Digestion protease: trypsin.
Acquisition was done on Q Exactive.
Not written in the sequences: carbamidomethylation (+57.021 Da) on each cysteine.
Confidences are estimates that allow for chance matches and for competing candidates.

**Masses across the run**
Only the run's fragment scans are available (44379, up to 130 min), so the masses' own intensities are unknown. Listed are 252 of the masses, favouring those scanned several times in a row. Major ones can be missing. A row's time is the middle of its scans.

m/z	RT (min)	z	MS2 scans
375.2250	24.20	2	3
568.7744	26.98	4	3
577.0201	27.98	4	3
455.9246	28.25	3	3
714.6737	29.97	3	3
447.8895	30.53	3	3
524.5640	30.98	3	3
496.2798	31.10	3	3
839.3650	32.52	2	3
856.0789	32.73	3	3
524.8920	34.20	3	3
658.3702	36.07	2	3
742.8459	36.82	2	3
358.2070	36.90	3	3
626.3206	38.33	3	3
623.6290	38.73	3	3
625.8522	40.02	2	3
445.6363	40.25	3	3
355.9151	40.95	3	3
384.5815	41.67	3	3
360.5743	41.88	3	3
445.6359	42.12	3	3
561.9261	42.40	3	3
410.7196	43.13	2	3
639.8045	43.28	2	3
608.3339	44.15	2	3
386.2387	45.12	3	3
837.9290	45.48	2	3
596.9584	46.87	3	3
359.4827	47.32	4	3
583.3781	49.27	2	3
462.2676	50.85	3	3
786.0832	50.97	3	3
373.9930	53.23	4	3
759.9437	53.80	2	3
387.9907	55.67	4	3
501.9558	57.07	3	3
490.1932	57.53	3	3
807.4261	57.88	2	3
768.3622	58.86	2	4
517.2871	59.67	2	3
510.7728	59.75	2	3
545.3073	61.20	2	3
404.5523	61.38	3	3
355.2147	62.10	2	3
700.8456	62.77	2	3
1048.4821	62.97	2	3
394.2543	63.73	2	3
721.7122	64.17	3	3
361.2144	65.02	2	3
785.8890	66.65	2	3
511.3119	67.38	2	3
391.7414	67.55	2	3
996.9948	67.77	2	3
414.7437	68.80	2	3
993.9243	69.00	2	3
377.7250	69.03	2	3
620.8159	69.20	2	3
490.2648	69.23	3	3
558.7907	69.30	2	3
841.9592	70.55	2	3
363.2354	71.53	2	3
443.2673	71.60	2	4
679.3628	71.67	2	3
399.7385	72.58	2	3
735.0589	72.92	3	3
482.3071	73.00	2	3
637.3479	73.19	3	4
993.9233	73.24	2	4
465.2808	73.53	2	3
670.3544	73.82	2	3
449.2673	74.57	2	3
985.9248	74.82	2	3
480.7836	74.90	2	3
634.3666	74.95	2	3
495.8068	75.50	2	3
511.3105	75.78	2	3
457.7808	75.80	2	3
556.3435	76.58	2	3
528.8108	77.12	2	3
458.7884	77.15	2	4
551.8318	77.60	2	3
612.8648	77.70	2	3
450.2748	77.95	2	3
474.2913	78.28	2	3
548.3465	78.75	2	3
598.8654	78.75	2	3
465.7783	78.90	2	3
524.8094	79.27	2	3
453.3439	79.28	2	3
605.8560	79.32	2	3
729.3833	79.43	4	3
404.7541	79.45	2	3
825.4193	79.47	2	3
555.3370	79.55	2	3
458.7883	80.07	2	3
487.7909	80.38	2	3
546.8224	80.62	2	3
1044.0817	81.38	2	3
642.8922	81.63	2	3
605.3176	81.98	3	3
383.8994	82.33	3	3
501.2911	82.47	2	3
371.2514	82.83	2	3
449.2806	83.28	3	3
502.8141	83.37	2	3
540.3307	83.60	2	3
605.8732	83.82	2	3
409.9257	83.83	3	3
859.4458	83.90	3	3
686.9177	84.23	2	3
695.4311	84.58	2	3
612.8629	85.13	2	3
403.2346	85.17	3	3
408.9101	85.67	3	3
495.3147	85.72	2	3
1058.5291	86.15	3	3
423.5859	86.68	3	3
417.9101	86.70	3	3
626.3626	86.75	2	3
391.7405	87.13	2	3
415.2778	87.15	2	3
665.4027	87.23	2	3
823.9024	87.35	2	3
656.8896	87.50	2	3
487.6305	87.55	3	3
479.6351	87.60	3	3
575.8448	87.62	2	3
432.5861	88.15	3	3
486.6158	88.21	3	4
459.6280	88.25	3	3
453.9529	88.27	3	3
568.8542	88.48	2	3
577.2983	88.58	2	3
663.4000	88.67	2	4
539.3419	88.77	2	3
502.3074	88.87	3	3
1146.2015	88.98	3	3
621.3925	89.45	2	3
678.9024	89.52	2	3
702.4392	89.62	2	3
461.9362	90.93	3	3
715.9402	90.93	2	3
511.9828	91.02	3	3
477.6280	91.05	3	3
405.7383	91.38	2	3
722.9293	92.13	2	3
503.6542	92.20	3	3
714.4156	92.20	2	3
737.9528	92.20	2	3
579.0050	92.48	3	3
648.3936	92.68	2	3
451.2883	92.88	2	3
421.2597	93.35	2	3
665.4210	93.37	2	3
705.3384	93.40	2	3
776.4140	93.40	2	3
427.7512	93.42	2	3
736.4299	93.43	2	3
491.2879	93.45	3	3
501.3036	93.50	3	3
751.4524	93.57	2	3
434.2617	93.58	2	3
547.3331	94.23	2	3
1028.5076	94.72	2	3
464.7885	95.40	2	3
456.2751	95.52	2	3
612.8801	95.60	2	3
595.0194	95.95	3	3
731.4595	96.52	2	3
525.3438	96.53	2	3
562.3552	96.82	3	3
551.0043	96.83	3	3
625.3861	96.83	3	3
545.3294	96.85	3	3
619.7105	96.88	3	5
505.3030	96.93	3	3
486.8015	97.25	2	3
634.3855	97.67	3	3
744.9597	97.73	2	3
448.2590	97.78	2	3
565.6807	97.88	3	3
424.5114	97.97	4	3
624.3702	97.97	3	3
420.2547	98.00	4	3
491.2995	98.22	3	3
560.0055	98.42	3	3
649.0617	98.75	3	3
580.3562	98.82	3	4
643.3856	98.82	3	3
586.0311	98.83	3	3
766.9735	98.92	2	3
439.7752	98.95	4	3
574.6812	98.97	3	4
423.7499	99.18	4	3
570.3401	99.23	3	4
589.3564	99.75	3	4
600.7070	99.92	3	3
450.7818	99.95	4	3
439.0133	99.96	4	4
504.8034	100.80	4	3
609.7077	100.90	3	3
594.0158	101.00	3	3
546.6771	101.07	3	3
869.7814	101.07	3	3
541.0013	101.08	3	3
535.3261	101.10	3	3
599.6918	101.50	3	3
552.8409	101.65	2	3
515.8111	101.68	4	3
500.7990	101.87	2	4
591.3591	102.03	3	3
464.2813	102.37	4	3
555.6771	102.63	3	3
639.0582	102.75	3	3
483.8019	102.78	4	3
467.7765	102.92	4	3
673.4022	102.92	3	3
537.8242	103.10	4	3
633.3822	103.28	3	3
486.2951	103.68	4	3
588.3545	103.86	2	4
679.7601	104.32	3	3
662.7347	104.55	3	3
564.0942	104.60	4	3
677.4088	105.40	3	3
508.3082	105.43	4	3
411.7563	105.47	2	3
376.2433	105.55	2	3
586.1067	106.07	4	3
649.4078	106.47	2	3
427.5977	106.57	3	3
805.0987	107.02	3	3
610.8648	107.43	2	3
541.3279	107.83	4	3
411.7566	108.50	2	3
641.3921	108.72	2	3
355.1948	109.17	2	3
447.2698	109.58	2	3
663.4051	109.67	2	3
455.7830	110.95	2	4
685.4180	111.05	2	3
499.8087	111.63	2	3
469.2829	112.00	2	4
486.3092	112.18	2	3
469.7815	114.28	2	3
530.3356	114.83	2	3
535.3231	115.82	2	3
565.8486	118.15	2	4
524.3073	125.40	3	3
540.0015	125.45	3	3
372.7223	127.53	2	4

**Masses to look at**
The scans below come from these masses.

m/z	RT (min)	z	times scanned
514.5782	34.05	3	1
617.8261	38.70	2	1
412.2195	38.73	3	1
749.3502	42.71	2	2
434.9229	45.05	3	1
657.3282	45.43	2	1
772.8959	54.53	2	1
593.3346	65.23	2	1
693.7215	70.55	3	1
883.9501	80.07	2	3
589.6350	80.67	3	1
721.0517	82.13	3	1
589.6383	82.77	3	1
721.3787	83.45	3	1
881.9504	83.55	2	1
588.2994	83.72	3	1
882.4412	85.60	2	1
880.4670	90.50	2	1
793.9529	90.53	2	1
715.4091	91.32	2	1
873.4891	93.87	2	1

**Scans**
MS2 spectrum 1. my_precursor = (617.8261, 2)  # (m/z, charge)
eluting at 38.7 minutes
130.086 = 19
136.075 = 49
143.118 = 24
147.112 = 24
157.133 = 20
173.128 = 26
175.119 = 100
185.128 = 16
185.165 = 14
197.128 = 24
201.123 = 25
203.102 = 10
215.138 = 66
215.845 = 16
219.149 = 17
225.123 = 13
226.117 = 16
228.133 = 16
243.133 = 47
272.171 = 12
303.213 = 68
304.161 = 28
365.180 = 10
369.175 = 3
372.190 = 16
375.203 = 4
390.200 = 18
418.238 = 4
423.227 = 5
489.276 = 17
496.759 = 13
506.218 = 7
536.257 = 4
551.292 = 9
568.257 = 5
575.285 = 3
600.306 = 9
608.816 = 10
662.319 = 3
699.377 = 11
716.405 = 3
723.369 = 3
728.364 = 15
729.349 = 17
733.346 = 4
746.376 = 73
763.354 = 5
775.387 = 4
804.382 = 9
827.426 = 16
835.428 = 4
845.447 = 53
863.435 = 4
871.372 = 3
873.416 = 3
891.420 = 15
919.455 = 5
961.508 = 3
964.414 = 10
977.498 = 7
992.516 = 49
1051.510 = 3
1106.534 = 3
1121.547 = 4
Assignment: ELFVQEADKR
Certainty: very strong
Peak assignments:
175.12 y1
303.21 y2
418.24 y3
845.45 y7
423.23 y7²⁺
992.52 y8
496.76 y8²⁺
243.13 b2
390.20 b3
489.28 b4
746.38 b6
365.18 y6-NH3²⁺
827.43 y7-H2O
225.12 b2-H2O
372.19 b3-H2O
600.31 b5-NH3
728.36 b6-H2O
729.35 b6-NH3
215.14 a2
608.82 prec-H2O²⁺
228.13 internal VQ
375.20 internal FVQ

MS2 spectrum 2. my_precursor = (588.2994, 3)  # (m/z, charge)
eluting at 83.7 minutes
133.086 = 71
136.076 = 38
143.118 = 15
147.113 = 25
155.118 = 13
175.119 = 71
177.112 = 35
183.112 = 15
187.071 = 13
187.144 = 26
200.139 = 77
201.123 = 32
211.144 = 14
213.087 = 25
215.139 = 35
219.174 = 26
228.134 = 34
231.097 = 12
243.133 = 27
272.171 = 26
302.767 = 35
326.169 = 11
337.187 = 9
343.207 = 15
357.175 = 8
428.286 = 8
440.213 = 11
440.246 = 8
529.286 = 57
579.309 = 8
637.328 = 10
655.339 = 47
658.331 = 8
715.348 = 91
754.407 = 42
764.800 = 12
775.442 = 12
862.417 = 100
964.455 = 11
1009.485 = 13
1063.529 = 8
Assignment: VPTAATNVFFGEWAPR
Certainty: strong
Peak assignments:
175.12 y1
272.17 y2
343.21 y3
529.29 y4
658.33 y5
715.35 y6
862.42 y7
1009.49 y8
440.25 b5
655.34 b7
754.41 b8
637.33 b7-H2O
187.07 internal GE

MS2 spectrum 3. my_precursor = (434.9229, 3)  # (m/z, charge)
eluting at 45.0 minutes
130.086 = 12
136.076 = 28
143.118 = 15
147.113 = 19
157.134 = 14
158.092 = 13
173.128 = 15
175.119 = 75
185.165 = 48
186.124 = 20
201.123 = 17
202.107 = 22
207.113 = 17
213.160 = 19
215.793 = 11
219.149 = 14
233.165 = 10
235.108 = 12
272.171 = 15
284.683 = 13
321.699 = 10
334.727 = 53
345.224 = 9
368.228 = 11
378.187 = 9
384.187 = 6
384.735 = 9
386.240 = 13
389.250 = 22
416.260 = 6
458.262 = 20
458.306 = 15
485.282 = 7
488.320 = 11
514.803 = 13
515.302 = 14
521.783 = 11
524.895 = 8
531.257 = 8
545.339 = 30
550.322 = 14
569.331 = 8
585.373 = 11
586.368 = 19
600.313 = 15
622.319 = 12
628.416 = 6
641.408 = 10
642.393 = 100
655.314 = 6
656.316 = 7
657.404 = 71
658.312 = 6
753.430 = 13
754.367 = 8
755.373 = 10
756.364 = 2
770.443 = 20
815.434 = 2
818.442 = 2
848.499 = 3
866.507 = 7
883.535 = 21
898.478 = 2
Assignment: FSGKLQPGVTLR
Certainty: very strong
Peak assignments:
175.12 y1
389.25 y3
488.32 y4
545.34 y5
642.39 y6
321.70 y6²⁺
883.54 y8
235.11 b2
815.43 b8
158.09 y1-NH3
186.12 y3-H2O²⁺
753.43 y7-NH3
866.51 y8-NH3
515.30 b5-H2O
207.11 a2
386.24 internal SGKL

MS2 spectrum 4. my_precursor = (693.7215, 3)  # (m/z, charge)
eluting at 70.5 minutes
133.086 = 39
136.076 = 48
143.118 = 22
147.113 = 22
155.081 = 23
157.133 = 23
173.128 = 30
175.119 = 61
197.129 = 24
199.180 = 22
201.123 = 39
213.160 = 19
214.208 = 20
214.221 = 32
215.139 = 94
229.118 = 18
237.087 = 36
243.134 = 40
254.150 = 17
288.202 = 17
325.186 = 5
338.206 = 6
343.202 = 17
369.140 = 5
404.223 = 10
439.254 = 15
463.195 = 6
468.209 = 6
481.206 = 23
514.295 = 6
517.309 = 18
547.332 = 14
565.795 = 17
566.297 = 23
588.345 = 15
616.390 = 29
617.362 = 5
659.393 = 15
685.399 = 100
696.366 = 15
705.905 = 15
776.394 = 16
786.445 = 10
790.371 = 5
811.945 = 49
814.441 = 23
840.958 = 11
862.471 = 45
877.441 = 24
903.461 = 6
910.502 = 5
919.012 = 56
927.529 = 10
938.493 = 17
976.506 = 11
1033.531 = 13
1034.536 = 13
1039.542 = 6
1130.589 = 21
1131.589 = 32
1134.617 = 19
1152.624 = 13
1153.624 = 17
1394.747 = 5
Assignment: EIITPDRVVEIEPALASAR
Certainty: very strong
Peak assignments:
175.12 y1
404.22 y4
517.31 y5
588.35 y6
685.40 y7
343.20 y7²⁺
814.44 y8
927.53 y9
705.91 y13²⁺
811.95 y15²⁺
862.47 y16²⁺
919.01 y17²⁺
243.13 b2
1152.62 b10
1394.75 b12
910.50 y9-NH3
1039.54 y10-NH3
338.21 b3-H2O
439.25 b4-H2O
1134.62 b10-H2O
215.14 a2
201.12 internal VE-CO
229.12 internal VE
696.37 internal PDRVVE
1153.62 b10 iso1

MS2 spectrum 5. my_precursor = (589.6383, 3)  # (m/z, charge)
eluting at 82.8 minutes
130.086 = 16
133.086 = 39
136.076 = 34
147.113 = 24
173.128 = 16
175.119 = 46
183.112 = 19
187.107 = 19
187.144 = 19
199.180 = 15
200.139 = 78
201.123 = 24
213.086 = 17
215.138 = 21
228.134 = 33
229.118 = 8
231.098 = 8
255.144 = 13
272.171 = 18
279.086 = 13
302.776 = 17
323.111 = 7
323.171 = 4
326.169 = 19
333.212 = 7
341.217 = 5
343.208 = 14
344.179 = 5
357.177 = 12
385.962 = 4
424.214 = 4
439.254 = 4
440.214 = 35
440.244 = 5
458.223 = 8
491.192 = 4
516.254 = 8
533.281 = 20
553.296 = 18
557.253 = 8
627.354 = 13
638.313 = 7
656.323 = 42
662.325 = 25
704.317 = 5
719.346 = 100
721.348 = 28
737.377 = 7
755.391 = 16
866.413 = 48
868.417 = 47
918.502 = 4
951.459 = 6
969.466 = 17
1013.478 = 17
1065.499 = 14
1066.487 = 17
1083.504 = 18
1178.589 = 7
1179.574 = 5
Against scan 2, this peptide measures about 4.02 Da heavier. The peaks in common include that scan's y1, y2 and y3.
Assignment: VPTAATNVFFGEW(kyn)APR
Certainty: strong
Peak assignments:
175.12 y1
272.17 y2
343.21 y3
533.28 y4
662.33 y5
719.35 y6
866.41 y7
1013.48 y8
255.14 y2-NH3
516.25 y4-NH3
638.31 b7-NH3
737.38 b8-NH3

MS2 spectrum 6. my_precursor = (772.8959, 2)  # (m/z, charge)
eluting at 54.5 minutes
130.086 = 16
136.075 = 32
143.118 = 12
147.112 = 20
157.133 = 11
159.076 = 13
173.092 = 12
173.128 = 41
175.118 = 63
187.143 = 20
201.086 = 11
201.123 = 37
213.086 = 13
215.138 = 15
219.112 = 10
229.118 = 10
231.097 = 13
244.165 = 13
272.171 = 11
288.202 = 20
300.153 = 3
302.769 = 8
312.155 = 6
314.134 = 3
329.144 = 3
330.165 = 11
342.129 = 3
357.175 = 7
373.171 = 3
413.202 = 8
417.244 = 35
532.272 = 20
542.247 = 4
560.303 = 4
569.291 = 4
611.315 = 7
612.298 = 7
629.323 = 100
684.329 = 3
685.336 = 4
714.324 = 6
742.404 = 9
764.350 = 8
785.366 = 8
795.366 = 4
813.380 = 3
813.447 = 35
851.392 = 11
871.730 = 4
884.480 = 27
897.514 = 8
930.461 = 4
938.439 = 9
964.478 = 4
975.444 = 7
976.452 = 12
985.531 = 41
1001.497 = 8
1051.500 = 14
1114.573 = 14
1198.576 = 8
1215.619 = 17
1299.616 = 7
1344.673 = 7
Assignment: SLETETAAIPDELR
Certainty: very strong
Peak assignments:
175.12 y1
288.20 y2
417.24 y3
532.27 y4
629.32 y5
742.40 y6
813.45 y7
884.48 y8
985.53 y9
1114.57 y10
1215.62 y11
1344.67 y12
201.12 b2
330.17 b3
611.32 y5-H2O
612.30 y5-NH3
312.16 b3-H2O
413.20 b4-H2O
542.25 b5-H2O
714.32 b7-H2O
785.37 b8-H2O
173.13 a2
173.09 internal TA
213.09 internal PD
231.10 internal ET
342.13 internal PDE
373.17 internal ETAA

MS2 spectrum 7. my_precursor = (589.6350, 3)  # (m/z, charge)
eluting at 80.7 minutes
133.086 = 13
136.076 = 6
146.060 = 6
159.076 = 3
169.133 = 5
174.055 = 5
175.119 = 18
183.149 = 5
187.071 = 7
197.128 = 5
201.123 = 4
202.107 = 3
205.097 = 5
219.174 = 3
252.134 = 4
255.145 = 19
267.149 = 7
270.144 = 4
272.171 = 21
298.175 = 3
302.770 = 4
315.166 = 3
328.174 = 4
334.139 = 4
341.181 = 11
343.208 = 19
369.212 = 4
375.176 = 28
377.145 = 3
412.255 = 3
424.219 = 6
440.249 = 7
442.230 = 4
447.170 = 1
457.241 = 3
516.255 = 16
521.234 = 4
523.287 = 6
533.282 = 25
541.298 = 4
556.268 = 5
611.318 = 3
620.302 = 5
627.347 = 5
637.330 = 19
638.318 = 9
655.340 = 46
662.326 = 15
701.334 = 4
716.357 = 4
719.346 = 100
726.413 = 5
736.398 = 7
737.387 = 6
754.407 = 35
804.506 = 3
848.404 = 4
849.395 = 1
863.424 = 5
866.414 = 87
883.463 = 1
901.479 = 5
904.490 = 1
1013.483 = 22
The same precursor as scan 5, but 2 min earlier. The peaks in common include that scan's y1, y2, y3, y4, y5, y6, y7 and y8.
Assignment: VPTAATNVFFGEW(kyn)APR
Certainty: strong
Peak assignments:
175.12 y1
272.17 y2
343.21 y3
533.28 y4
662.33 y5
719.35 y6
866.41 y7
1013.48 y8
197.13 b2
298.18 b3
369.21 b4
440.25 b5
541.30 b6
655.34 b7
754.41 b8
901.48 b9
255.15 y2-NH3
516.26 y4-NH3
701.33 y6-H2O
848.40 y7-H2O
849.40 y7-NH3
523.29 b6-H2O
637.33 b7-H2O
638.32 b7-NH3
736.40 b8-H2O
737.39 b8-NH3
883.46 b9-H2O
169.13 a2
412.26 a5
627.35 a7
726.41 a8
159.08 internal GE-CO
187.07 internal GE
205.10 internal FG
252.13 internal PTA-H2O
270.14 internal PTA
315.17 internal TNV
334.14 internal FGE
341.18 internal PTAA
377.15 internal GEW(kyn)
442.23 internal PTAAT
556.27 internal PTAATN

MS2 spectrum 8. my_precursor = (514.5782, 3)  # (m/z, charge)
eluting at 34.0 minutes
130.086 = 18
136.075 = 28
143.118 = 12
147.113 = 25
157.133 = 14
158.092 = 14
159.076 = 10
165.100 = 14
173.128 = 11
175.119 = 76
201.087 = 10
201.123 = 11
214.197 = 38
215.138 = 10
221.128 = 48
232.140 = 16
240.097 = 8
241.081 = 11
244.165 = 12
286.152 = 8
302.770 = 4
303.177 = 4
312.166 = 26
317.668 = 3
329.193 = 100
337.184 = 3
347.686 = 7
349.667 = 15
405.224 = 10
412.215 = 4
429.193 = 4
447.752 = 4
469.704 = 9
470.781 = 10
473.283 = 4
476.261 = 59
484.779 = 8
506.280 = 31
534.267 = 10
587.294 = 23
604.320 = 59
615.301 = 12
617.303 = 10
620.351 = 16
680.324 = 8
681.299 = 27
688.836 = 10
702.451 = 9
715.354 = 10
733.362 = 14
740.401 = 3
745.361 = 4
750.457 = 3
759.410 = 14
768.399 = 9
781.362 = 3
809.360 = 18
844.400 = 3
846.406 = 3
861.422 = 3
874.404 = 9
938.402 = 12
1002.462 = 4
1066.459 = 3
Assignment: unknown

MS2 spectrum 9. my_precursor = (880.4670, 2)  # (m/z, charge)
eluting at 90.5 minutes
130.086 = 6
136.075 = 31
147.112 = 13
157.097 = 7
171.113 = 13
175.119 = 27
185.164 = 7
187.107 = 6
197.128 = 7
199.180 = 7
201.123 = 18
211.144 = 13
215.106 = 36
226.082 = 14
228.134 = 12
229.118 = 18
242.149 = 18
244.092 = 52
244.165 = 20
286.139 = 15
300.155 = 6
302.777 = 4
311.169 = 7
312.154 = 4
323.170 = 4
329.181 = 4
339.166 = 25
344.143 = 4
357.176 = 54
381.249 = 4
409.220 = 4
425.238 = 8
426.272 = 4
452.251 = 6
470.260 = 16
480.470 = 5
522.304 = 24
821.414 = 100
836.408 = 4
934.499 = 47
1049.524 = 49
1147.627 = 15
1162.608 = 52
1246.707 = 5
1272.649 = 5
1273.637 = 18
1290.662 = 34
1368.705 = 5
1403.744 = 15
Assignment: ENLLQLDIPSDISFR
Certainty: very strong
Peak assignments:
175.12 y1
409.22 y3
522.30 y4
821.41 y7
934.50 y8
1049.52 y9
1162.61 y10
1290.66 y11
1403.74 y12
244.09 b2
357.18 b3
470.26 b4
1272.65 y11-H2O
1273.64 y11-NH3
226.08 b2-H2O
339.17 b3-H2O
452.25 b4-H2O
329.18 a3
201.12 internal IS
211.14 internal IP
228.13 internal NL
229.12 internal LD
242.15 internal LQ

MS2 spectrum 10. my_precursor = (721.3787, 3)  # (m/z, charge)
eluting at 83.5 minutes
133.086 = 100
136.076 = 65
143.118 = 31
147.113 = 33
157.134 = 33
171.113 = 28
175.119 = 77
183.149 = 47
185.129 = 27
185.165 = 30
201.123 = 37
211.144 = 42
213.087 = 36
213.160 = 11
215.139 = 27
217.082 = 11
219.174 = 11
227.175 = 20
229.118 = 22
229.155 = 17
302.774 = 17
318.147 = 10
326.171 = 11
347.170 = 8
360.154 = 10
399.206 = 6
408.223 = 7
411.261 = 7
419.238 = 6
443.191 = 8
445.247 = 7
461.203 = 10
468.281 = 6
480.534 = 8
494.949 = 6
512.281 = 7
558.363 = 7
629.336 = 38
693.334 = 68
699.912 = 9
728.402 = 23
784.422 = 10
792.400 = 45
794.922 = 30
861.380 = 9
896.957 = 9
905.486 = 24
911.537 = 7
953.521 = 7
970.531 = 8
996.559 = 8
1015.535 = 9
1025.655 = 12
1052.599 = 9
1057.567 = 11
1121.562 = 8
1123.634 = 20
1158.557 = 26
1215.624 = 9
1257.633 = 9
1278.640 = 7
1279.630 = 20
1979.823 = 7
Assignment: LPDFTPLVSASEIVGAN(deam)M(ox)KR
Certainty: strong
Peak assignments:
175.12 y1
693.33 y6
347.17 y6²⁺
792.40 y7
905.49 y8
1121.56 y10
1279.63 y12
794.92 y15²⁺
211.14 b2
326.17 b3
784.42 b7
970.53 b9
1257.63 b12
629.34 y6-CH4SO
728.40 y7-CH4SO
1057.57 y10-CH4SO
1215.62 y12-CH4SO
183.15 a2
360.15 internal PDF
411.26 internal TPLV
461.20 internal PDFT
468.28 internal PLVSA

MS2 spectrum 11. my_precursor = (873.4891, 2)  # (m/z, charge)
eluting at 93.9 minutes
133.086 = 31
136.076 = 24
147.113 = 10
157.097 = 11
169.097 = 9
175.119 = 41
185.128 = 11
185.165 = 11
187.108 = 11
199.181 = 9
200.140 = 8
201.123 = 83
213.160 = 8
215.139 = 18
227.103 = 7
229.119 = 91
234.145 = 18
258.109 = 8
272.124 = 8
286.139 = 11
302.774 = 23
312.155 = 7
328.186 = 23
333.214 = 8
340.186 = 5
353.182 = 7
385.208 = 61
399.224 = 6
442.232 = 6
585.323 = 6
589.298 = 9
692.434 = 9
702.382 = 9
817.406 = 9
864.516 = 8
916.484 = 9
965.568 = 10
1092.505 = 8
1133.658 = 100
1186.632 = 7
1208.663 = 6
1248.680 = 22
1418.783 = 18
Assignment: N(deam)LVGLDPATTAFLVVSK
Certainty: strong
Peak assignments:
147.11 y1
234.15 y2
333.21 y3
692.43 y6
864.52 y8
965.57 y9
1133.66 y11
1248.68 y12
1418.78 y14
229.12 b2
328.19 b3
385.21 b4
201.12 a2
157.10 internal VG
169.10 internal PA
185.17 internal LV-CO
187.11 internal VS
213.16 internal LV
286.14 internal GLD
442.23 internal PATTA
589.30 internal PATTAF

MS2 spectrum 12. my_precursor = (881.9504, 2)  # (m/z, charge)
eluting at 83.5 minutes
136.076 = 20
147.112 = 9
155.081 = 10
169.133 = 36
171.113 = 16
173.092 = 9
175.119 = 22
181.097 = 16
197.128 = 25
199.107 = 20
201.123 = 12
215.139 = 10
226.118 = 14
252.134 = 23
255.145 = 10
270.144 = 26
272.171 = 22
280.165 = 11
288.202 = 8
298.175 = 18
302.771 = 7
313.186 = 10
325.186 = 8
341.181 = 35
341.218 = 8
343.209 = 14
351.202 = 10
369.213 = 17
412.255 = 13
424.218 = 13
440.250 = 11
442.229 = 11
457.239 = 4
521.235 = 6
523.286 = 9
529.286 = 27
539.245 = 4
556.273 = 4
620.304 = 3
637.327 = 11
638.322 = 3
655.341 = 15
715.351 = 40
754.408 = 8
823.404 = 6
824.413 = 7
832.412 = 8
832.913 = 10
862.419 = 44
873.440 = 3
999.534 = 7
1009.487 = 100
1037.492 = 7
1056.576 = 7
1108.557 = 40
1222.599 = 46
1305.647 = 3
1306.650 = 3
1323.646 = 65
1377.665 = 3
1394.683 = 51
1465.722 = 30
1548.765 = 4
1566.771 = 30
Same neutral mass as scan 2, in a different charge state and at about the same time. The peaks in common include that scan's b8, y1, y2, y3, y4, y6, y7 and y8.
Assignment: VPTAATNVFFGEWAPR
Certainty: very strong
Peak assignments:
175.12 y1
272.17 y2
343.21 y3
529.29 y4
715.35 y6
862.42 y7
1009.49 y8
1108.56 y9
1222.60 y10
1323.65 y11
1394.68 y12
1465.72 y13
1566.77 y14
832.41 y15²⁺
197.13 b2
298.18 b3
369.21 b4
440.25 b5
655.34 b7
754.41 b8
255.15 y2-NH3
1305.65 y11-H2O
1377.67 y12-NH3
1548.77 y14-H2O
823.40 y15-H2O²⁺
280.17 b3-H2O
351.20 b4-H2O
523.29 b6-H2O
637.33 b7-H2O
169.13 a2
341.22 a4
412.26 a5
873.44 prec-NH3²⁺
155.08 internal TA-H2O
171.11 internal PT-CO
173.09 internal TA
181.10 internal PT-H2O
199.11 internal PT
252.13 internal PTA-H2O
270.14 internal PTA
341.18 internal PTAA
442.23 internal PTAAT
556.27 internal PTAATN
832.91 y15²⁺ iso1
1306.65 y11-H2O iso1

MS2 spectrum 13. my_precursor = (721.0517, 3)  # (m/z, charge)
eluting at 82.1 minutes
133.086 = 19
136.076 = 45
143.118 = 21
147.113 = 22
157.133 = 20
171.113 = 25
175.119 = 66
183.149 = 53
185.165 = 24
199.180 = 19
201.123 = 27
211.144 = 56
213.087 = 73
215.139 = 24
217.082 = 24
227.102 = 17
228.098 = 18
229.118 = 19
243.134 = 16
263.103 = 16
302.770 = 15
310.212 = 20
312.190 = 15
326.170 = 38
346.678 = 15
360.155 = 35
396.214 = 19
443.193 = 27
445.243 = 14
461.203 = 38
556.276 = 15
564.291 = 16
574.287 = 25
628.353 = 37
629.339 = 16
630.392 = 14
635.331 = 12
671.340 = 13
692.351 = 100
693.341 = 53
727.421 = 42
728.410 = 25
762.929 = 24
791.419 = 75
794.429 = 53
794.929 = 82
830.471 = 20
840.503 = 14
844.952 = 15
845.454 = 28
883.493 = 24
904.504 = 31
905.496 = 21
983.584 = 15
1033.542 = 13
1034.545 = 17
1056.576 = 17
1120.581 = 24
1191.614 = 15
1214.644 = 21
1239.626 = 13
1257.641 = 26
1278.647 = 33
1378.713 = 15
Compared with scan 10, this peptide measures about 0.98 Da lighter. Shared peaks include scan 10's b2, b3, b12 and y1. Moved by the same mass, divided by the ion's charge: scan 10's y6 to 692.35, y6²⁺ to 346.68, y7 to 791.42, y8 to 904.50, y10 to 1120.58.
Assignment: LPDFTPLVSASEIVGANM(ox)KR
Certainty: very strong
Peak assignments:
175.12 y1
564.29 y4
635.33 y5
692.35 y6
346.68 y6²⁺
791.42 y7
396.21 y7²⁺
904.50 y8
1033.54 y9
1120.58 y10
1191.61 y11
1278.65 y12
794.43 y15²⁺
844.95 y16²⁺
211.14 b2
326.17 b3
574.29 b5
671.34 b6
883.49 b8
1257.64 b12
628.35 y6-CH4SO
727.42 y7-CH4SO
840.50 y8-CH4SO
1056.58 y10-CH4SO
1214.64 y12-CH4SO
556.28 b5-H2O
1239.63 b12-H2O
183.15 a2
213.09 internal PD
215.14 internal EI-CO
217.08 internal SE
243.13 internal EI
263.10 internal DF
310.21 internal PLV
312.19 internal TPL
360.16 internal PDF
461.20 internal PDFT
794.93 y15²⁺ iso1
845.45 y16²⁺ iso1
1034.55 y9 iso1

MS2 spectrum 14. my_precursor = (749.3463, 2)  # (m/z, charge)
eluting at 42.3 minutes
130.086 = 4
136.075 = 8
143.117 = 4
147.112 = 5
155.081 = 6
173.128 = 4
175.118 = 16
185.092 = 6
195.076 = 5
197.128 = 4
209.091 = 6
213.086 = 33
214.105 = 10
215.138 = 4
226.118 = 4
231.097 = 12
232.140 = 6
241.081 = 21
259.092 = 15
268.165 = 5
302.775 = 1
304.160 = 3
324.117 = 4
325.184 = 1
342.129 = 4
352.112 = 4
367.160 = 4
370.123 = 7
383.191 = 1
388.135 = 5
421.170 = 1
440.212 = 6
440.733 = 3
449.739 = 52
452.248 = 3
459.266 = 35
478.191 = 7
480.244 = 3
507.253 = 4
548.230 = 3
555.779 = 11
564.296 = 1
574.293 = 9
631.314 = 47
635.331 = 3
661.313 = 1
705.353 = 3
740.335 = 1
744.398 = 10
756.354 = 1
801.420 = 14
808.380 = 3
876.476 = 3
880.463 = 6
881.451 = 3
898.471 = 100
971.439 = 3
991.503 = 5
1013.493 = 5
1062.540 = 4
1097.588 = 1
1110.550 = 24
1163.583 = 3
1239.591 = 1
Assignment: EEEPDPGLGN(deam)GGLGR
Certainty: very strong
Peak assignments:
175.12 y1
232.14 y2
459.27 y5
574.29 y6
631.31 y7
744.40 y8
801.42 y9
898.47 y10
449.74 y10²⁺
1013.49 y11
507.25 y11²⁺
1110.55 y12
555.78 y12²⁺
1239.59 y13
259.09 b2
388.14 b3
881.45 y10-NH3
241.08 b2-H2O
370.12 b3-H2O
231.10 a2
740.34 prec-H2O²⁺
155.08 internal PG
185.09 internal PD-CO
213.09 internal PD
268.17 internal PGL
324.12 internal EPD-H2O
325.18 internal PGLG
342.13 internal EPD
367.16 internal PDPG
383.19 internal DPGL
440.21 internal PGLGN(deam)
480.24 internal PDPGL

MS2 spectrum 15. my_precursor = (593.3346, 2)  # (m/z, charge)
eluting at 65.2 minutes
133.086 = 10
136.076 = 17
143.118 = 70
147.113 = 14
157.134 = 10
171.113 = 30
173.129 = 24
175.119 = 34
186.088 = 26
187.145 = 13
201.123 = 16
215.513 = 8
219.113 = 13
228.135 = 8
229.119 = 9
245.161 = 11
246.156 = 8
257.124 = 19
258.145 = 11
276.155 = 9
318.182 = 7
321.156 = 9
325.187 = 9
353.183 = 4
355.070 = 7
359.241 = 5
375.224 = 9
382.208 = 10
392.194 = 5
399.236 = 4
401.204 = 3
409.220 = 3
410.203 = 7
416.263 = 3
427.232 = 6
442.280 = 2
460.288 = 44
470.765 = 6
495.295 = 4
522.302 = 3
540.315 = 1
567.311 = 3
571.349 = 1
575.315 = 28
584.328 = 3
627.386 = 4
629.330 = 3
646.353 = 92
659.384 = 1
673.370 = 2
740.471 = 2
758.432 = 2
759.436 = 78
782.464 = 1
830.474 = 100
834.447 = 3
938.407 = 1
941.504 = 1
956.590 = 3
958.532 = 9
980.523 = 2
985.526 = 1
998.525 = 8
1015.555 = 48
Assignment: GIGQAIADTLAR
Certainty: very strong
Peak assignments:
175.12 y1
246.16 y2
359.24 y3
460.29 y4
575.32 y5
646.35 y6
759.44 y7
830.47 y8
958.53 y9
1015.56 y10
171.11 b2
228.14 b3
427.23 b5
540.32 b6
442.28 y4-H2O
629.33 y6-NH3
941.50 y9-NH3
470.77 y9-H2O²⁺
998.53 y10-NH3
409.22 b5-H2O
410.20 b5-NH3
522.30 b6-H2O
143.12 a2
399.24 a5
584.33 prec-H2O²⁺
186.09 internal GQ
257.12 internal GQA
401.20 internal IADT

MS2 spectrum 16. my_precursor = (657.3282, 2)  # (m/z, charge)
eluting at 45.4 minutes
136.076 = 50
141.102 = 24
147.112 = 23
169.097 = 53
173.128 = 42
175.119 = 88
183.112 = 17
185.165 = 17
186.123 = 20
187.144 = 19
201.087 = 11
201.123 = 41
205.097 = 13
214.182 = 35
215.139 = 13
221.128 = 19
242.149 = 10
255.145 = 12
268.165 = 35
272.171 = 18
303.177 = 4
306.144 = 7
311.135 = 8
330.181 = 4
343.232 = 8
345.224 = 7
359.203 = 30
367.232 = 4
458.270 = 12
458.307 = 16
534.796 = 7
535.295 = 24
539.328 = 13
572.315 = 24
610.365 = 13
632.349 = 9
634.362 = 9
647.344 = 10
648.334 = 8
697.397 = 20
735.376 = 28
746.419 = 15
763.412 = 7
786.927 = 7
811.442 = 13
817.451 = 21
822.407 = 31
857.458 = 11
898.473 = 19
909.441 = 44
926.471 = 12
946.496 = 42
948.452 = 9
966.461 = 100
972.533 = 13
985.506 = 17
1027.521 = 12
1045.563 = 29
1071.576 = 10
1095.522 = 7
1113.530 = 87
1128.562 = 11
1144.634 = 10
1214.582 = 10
Assignment: VTFGSSYNVSPR
Certainty: very strong
Peak assignments:
175.12 y1
272.17 y2
359.20 y3
458.27 y4
572.32 y5
735.38 y6
822.41 y7
909.44 y8
966.46 y9
1113.53 y10
1214.58 y11
201.12 b2
255.15 y2-NH3
948.45 y9-H2O
1095.52 y10-H2O
183.11 b2-H2O
330.18 b3-H2O
173.13 a2
205.10 internal FG
306.14 internal TFG
136.08 Imm-Y

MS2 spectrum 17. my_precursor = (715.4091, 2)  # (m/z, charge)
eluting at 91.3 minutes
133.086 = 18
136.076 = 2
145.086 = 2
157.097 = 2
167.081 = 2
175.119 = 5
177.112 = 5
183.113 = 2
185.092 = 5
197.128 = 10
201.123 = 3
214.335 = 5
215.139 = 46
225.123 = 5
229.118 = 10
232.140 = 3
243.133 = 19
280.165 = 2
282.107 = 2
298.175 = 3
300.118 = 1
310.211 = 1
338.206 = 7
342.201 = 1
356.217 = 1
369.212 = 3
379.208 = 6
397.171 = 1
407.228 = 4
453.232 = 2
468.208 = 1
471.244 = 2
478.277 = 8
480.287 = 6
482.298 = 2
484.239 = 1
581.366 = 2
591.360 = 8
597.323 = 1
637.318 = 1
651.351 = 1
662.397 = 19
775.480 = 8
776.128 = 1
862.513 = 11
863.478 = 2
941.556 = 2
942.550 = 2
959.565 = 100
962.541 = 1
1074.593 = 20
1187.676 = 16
Assignment: EILDPSIALVFGR
Certainty: very strong
Peak assignments:
175.12 y1
232.14 y2
379.21 y3
478.28 y4
591.36 y5
662.40 y6
775.48 y7
862.51 y8
959.57 y9
480.29 y9²⁺
1074.59 y10
1187.68 y11
243.13 b2
356.22 b3
471.24 b4
941.56 y9-H2O
225.12 b2-H2O
338.21 b3-H2O
453.23 b4-H2O
637.32 b6-H2O
215.14 a2
157.10 internal PS-CO
167.08 internal PS-H2O
183.11 internal SI-H2O
185.09 internal PS
201.12 internal SI
229.12 internal LD
280.17 internal PSI-H2O
282.11 internal DPS-H2O
298.18 internal PSI
300.12 internal DPS
342.20 internal ILD
369.21 internal PSIA
482.30 internal PSIAL
581.37 internal PSIALV

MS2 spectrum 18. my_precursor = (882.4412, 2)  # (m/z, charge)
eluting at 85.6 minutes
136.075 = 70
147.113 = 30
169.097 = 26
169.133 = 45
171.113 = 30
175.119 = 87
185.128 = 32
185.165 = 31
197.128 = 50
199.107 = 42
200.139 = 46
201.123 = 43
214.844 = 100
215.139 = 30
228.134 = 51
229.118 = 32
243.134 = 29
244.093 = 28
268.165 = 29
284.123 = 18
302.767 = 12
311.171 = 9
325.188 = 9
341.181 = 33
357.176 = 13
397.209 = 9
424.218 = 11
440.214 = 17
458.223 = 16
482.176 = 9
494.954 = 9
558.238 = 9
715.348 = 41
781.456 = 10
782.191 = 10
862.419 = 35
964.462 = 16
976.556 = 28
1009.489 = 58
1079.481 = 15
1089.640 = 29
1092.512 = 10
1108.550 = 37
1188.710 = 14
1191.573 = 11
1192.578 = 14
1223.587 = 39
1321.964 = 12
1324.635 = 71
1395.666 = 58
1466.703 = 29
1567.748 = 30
Relative to scan 12, this peptide measures about 0.98 Da heavier. The peaks in common include scan 12's b2, y1, y6, y7, y8 and y9. Shifted by that mass: that scan's y10 to 1223.59, y11 to 1324.64, y12 to 1395.67, y13 to 1466.70, y14 to 1567.75.
Assignment: VPTAATN(deam)VFFGEWAPR
Certainty: very strong
Peak assignments:
175.12 y1
715.35 y6
862.42 y7
1009.49 y8
1108.55 y9
1223.59 y10
1324.64 y11
1395.67 y12
1466.70 y13
1567.75 y14
197.13 b2
169.13 a2
341.18 internal PTAA

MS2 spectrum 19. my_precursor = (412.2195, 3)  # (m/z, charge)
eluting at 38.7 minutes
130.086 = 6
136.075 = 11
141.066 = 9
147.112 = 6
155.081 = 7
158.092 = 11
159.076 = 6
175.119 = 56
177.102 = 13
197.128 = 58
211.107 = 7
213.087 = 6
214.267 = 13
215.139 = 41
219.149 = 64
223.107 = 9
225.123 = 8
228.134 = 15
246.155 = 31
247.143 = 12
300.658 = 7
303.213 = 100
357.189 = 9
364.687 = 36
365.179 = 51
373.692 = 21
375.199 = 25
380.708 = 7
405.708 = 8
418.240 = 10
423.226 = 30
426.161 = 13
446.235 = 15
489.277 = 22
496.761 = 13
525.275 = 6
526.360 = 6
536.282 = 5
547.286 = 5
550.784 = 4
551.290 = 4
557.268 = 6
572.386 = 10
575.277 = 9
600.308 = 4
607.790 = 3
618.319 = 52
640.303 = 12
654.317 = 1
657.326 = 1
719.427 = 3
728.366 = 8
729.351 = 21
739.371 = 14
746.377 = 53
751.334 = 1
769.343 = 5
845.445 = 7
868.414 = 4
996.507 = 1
The same neutral mass as scan 1, at another charge and at about the same time. Shared peaks include that scan's b6, y1, y2, y3, y7, y7²⁺ and y8²⁺.
Assignment: ELFVQEADKR
Certainty: very strong
Peak assignments:
175.12 y1
303.21 y2
418.24 y3
618.32 y5
373.69 y6²⁺
845.45 y7
423.23 y7²⁺
496.76 y8²⁺
746.38 b6
158.09 y1-NH3
300.66 y5-H2O²⁺
364.69 y6-H2O²⁺
365.18 y6-NH3²⁺
225.12 b2-H2O
728.37 b6-H2O
729.35 b6-NH3
215.14 a2
219.15 internal FV-CO
228.13 internal VQ
247.14 internal FV
375.20 internal FVQ

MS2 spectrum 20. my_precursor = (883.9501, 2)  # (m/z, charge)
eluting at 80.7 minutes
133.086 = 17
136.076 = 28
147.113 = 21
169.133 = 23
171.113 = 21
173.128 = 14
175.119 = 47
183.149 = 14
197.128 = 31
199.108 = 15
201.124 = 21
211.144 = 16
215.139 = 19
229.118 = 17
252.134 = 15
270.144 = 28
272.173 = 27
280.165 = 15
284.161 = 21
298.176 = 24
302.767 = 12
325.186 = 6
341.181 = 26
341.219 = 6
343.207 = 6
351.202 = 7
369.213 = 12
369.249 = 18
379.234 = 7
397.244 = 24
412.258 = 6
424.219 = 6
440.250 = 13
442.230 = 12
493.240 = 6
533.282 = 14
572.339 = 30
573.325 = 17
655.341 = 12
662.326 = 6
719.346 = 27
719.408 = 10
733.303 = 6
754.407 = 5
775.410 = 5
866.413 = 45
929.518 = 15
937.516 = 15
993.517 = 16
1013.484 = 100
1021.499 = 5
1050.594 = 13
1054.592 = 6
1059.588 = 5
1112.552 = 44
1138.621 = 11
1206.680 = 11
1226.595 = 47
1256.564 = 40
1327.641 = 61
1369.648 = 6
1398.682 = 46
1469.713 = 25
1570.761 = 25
The same neutral mass as scan 7, in a different charge state and at about the same time. Recurring here: that scan's y1, y2, y3, y4, y5, y6, y7 and y8.
Assignment: VPTAATNVFFGEW(kyn)APR
Certainty: strong
Peak assignments:
175.12 y1
272.17 y2
343.21 y3
533.28 y4
662.33 y5
719.35 y6
866.41 y7
1013.48 y8
1112.55 y9
1226.60 y10
1327.64 y11
1398.68 y12
1469.71 y13
1570.76 y14
197.13 b2
298.18 b3
369.21 b4
440.25 b5
655.34 b7
754.41 b8
280.17 b3-H2O
351.20 b4-H2O
169.13 a2
341.22 a4
412.26 a5
171.11 internal PT-CO
199.11 internal PT
252.13 internal PTA-H2O
270.14 internal PTA
341.18 internal PTAA
442.23 internal PTAAT

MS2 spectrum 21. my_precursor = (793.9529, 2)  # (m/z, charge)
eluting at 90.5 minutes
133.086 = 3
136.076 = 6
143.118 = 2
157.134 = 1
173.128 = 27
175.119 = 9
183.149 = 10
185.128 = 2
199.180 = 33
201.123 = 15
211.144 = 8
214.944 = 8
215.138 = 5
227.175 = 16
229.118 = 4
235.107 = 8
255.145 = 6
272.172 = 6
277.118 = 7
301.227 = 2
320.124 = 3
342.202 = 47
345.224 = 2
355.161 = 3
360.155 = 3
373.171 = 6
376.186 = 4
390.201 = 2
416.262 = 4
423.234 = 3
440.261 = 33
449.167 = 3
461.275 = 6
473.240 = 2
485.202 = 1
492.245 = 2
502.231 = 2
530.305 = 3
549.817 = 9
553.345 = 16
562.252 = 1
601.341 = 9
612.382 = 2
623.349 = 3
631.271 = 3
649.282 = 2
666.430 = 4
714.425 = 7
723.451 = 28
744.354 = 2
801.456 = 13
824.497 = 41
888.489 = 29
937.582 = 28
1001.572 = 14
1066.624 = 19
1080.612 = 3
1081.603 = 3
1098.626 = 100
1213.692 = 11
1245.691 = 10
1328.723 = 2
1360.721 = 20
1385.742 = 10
Assignment: LIDFPLSSLANAGIR
Certainty: very strong
Peak assignments:
175.12 y1
345.22 y3
416.26 y4
530.31 y5
601.34 y6
714.43 y7
801.46 y8
888.49 y9
1001.57 y10
1098.63 y11
549.82 y11²⁺
1245.69 y12
623.35 y12²⁺
1360.72 y13
227.18 b2
342.20 b3
1080.61 y11-H2O
1081.60 y11-NH3
199.18 a2
157.13 internal LA-CO
173.13 internal LS-CO
183.15 internal PL-CO
185.13 internal LA
201.12 internal LS
211.14 internal PL
229.12 internal ID
360.16 internal DFP
376.19 internal IDF
473.24 internal IDFP

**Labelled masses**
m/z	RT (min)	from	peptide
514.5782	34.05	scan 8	unknown
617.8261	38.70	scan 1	ELFVQEADKR
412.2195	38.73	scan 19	ELFVQEADKR
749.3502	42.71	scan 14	EEEPDPGLGN(deam)GGLGR
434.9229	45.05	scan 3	FSGKLQPGVTLR
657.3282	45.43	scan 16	VTFGSSYNVSPR
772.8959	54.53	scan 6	SLETETAAIPDELR
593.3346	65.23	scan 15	GIGQAIADTLAR
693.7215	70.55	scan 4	EIITPDRVVEIEPALASAR
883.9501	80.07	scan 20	VPTAATNVFFGEW(kyn)APR
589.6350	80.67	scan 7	VPTAATNVFFGEW(kyn)APR
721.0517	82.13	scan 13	LPDFTPLVSASEIVGANM(ox)KR
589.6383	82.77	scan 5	VPTAATNVFFGEW(kyn)APR
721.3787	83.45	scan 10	LPDFTPLVSASEIVGAN(deam)M(ox)KR
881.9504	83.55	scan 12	VPTAATNVFFGEWAPR
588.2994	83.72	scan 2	VPTAATNVFFGEWAPR
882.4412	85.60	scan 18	VPTAATN(deam)VFFGEWAPR
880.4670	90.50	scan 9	ENLLQLDIPSDISFR
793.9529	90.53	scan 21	LIDFPLSSLANAGIR
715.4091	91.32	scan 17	EILDPSIALVFGR
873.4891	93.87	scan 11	N(deam)LVGLDPATTAFLVVSK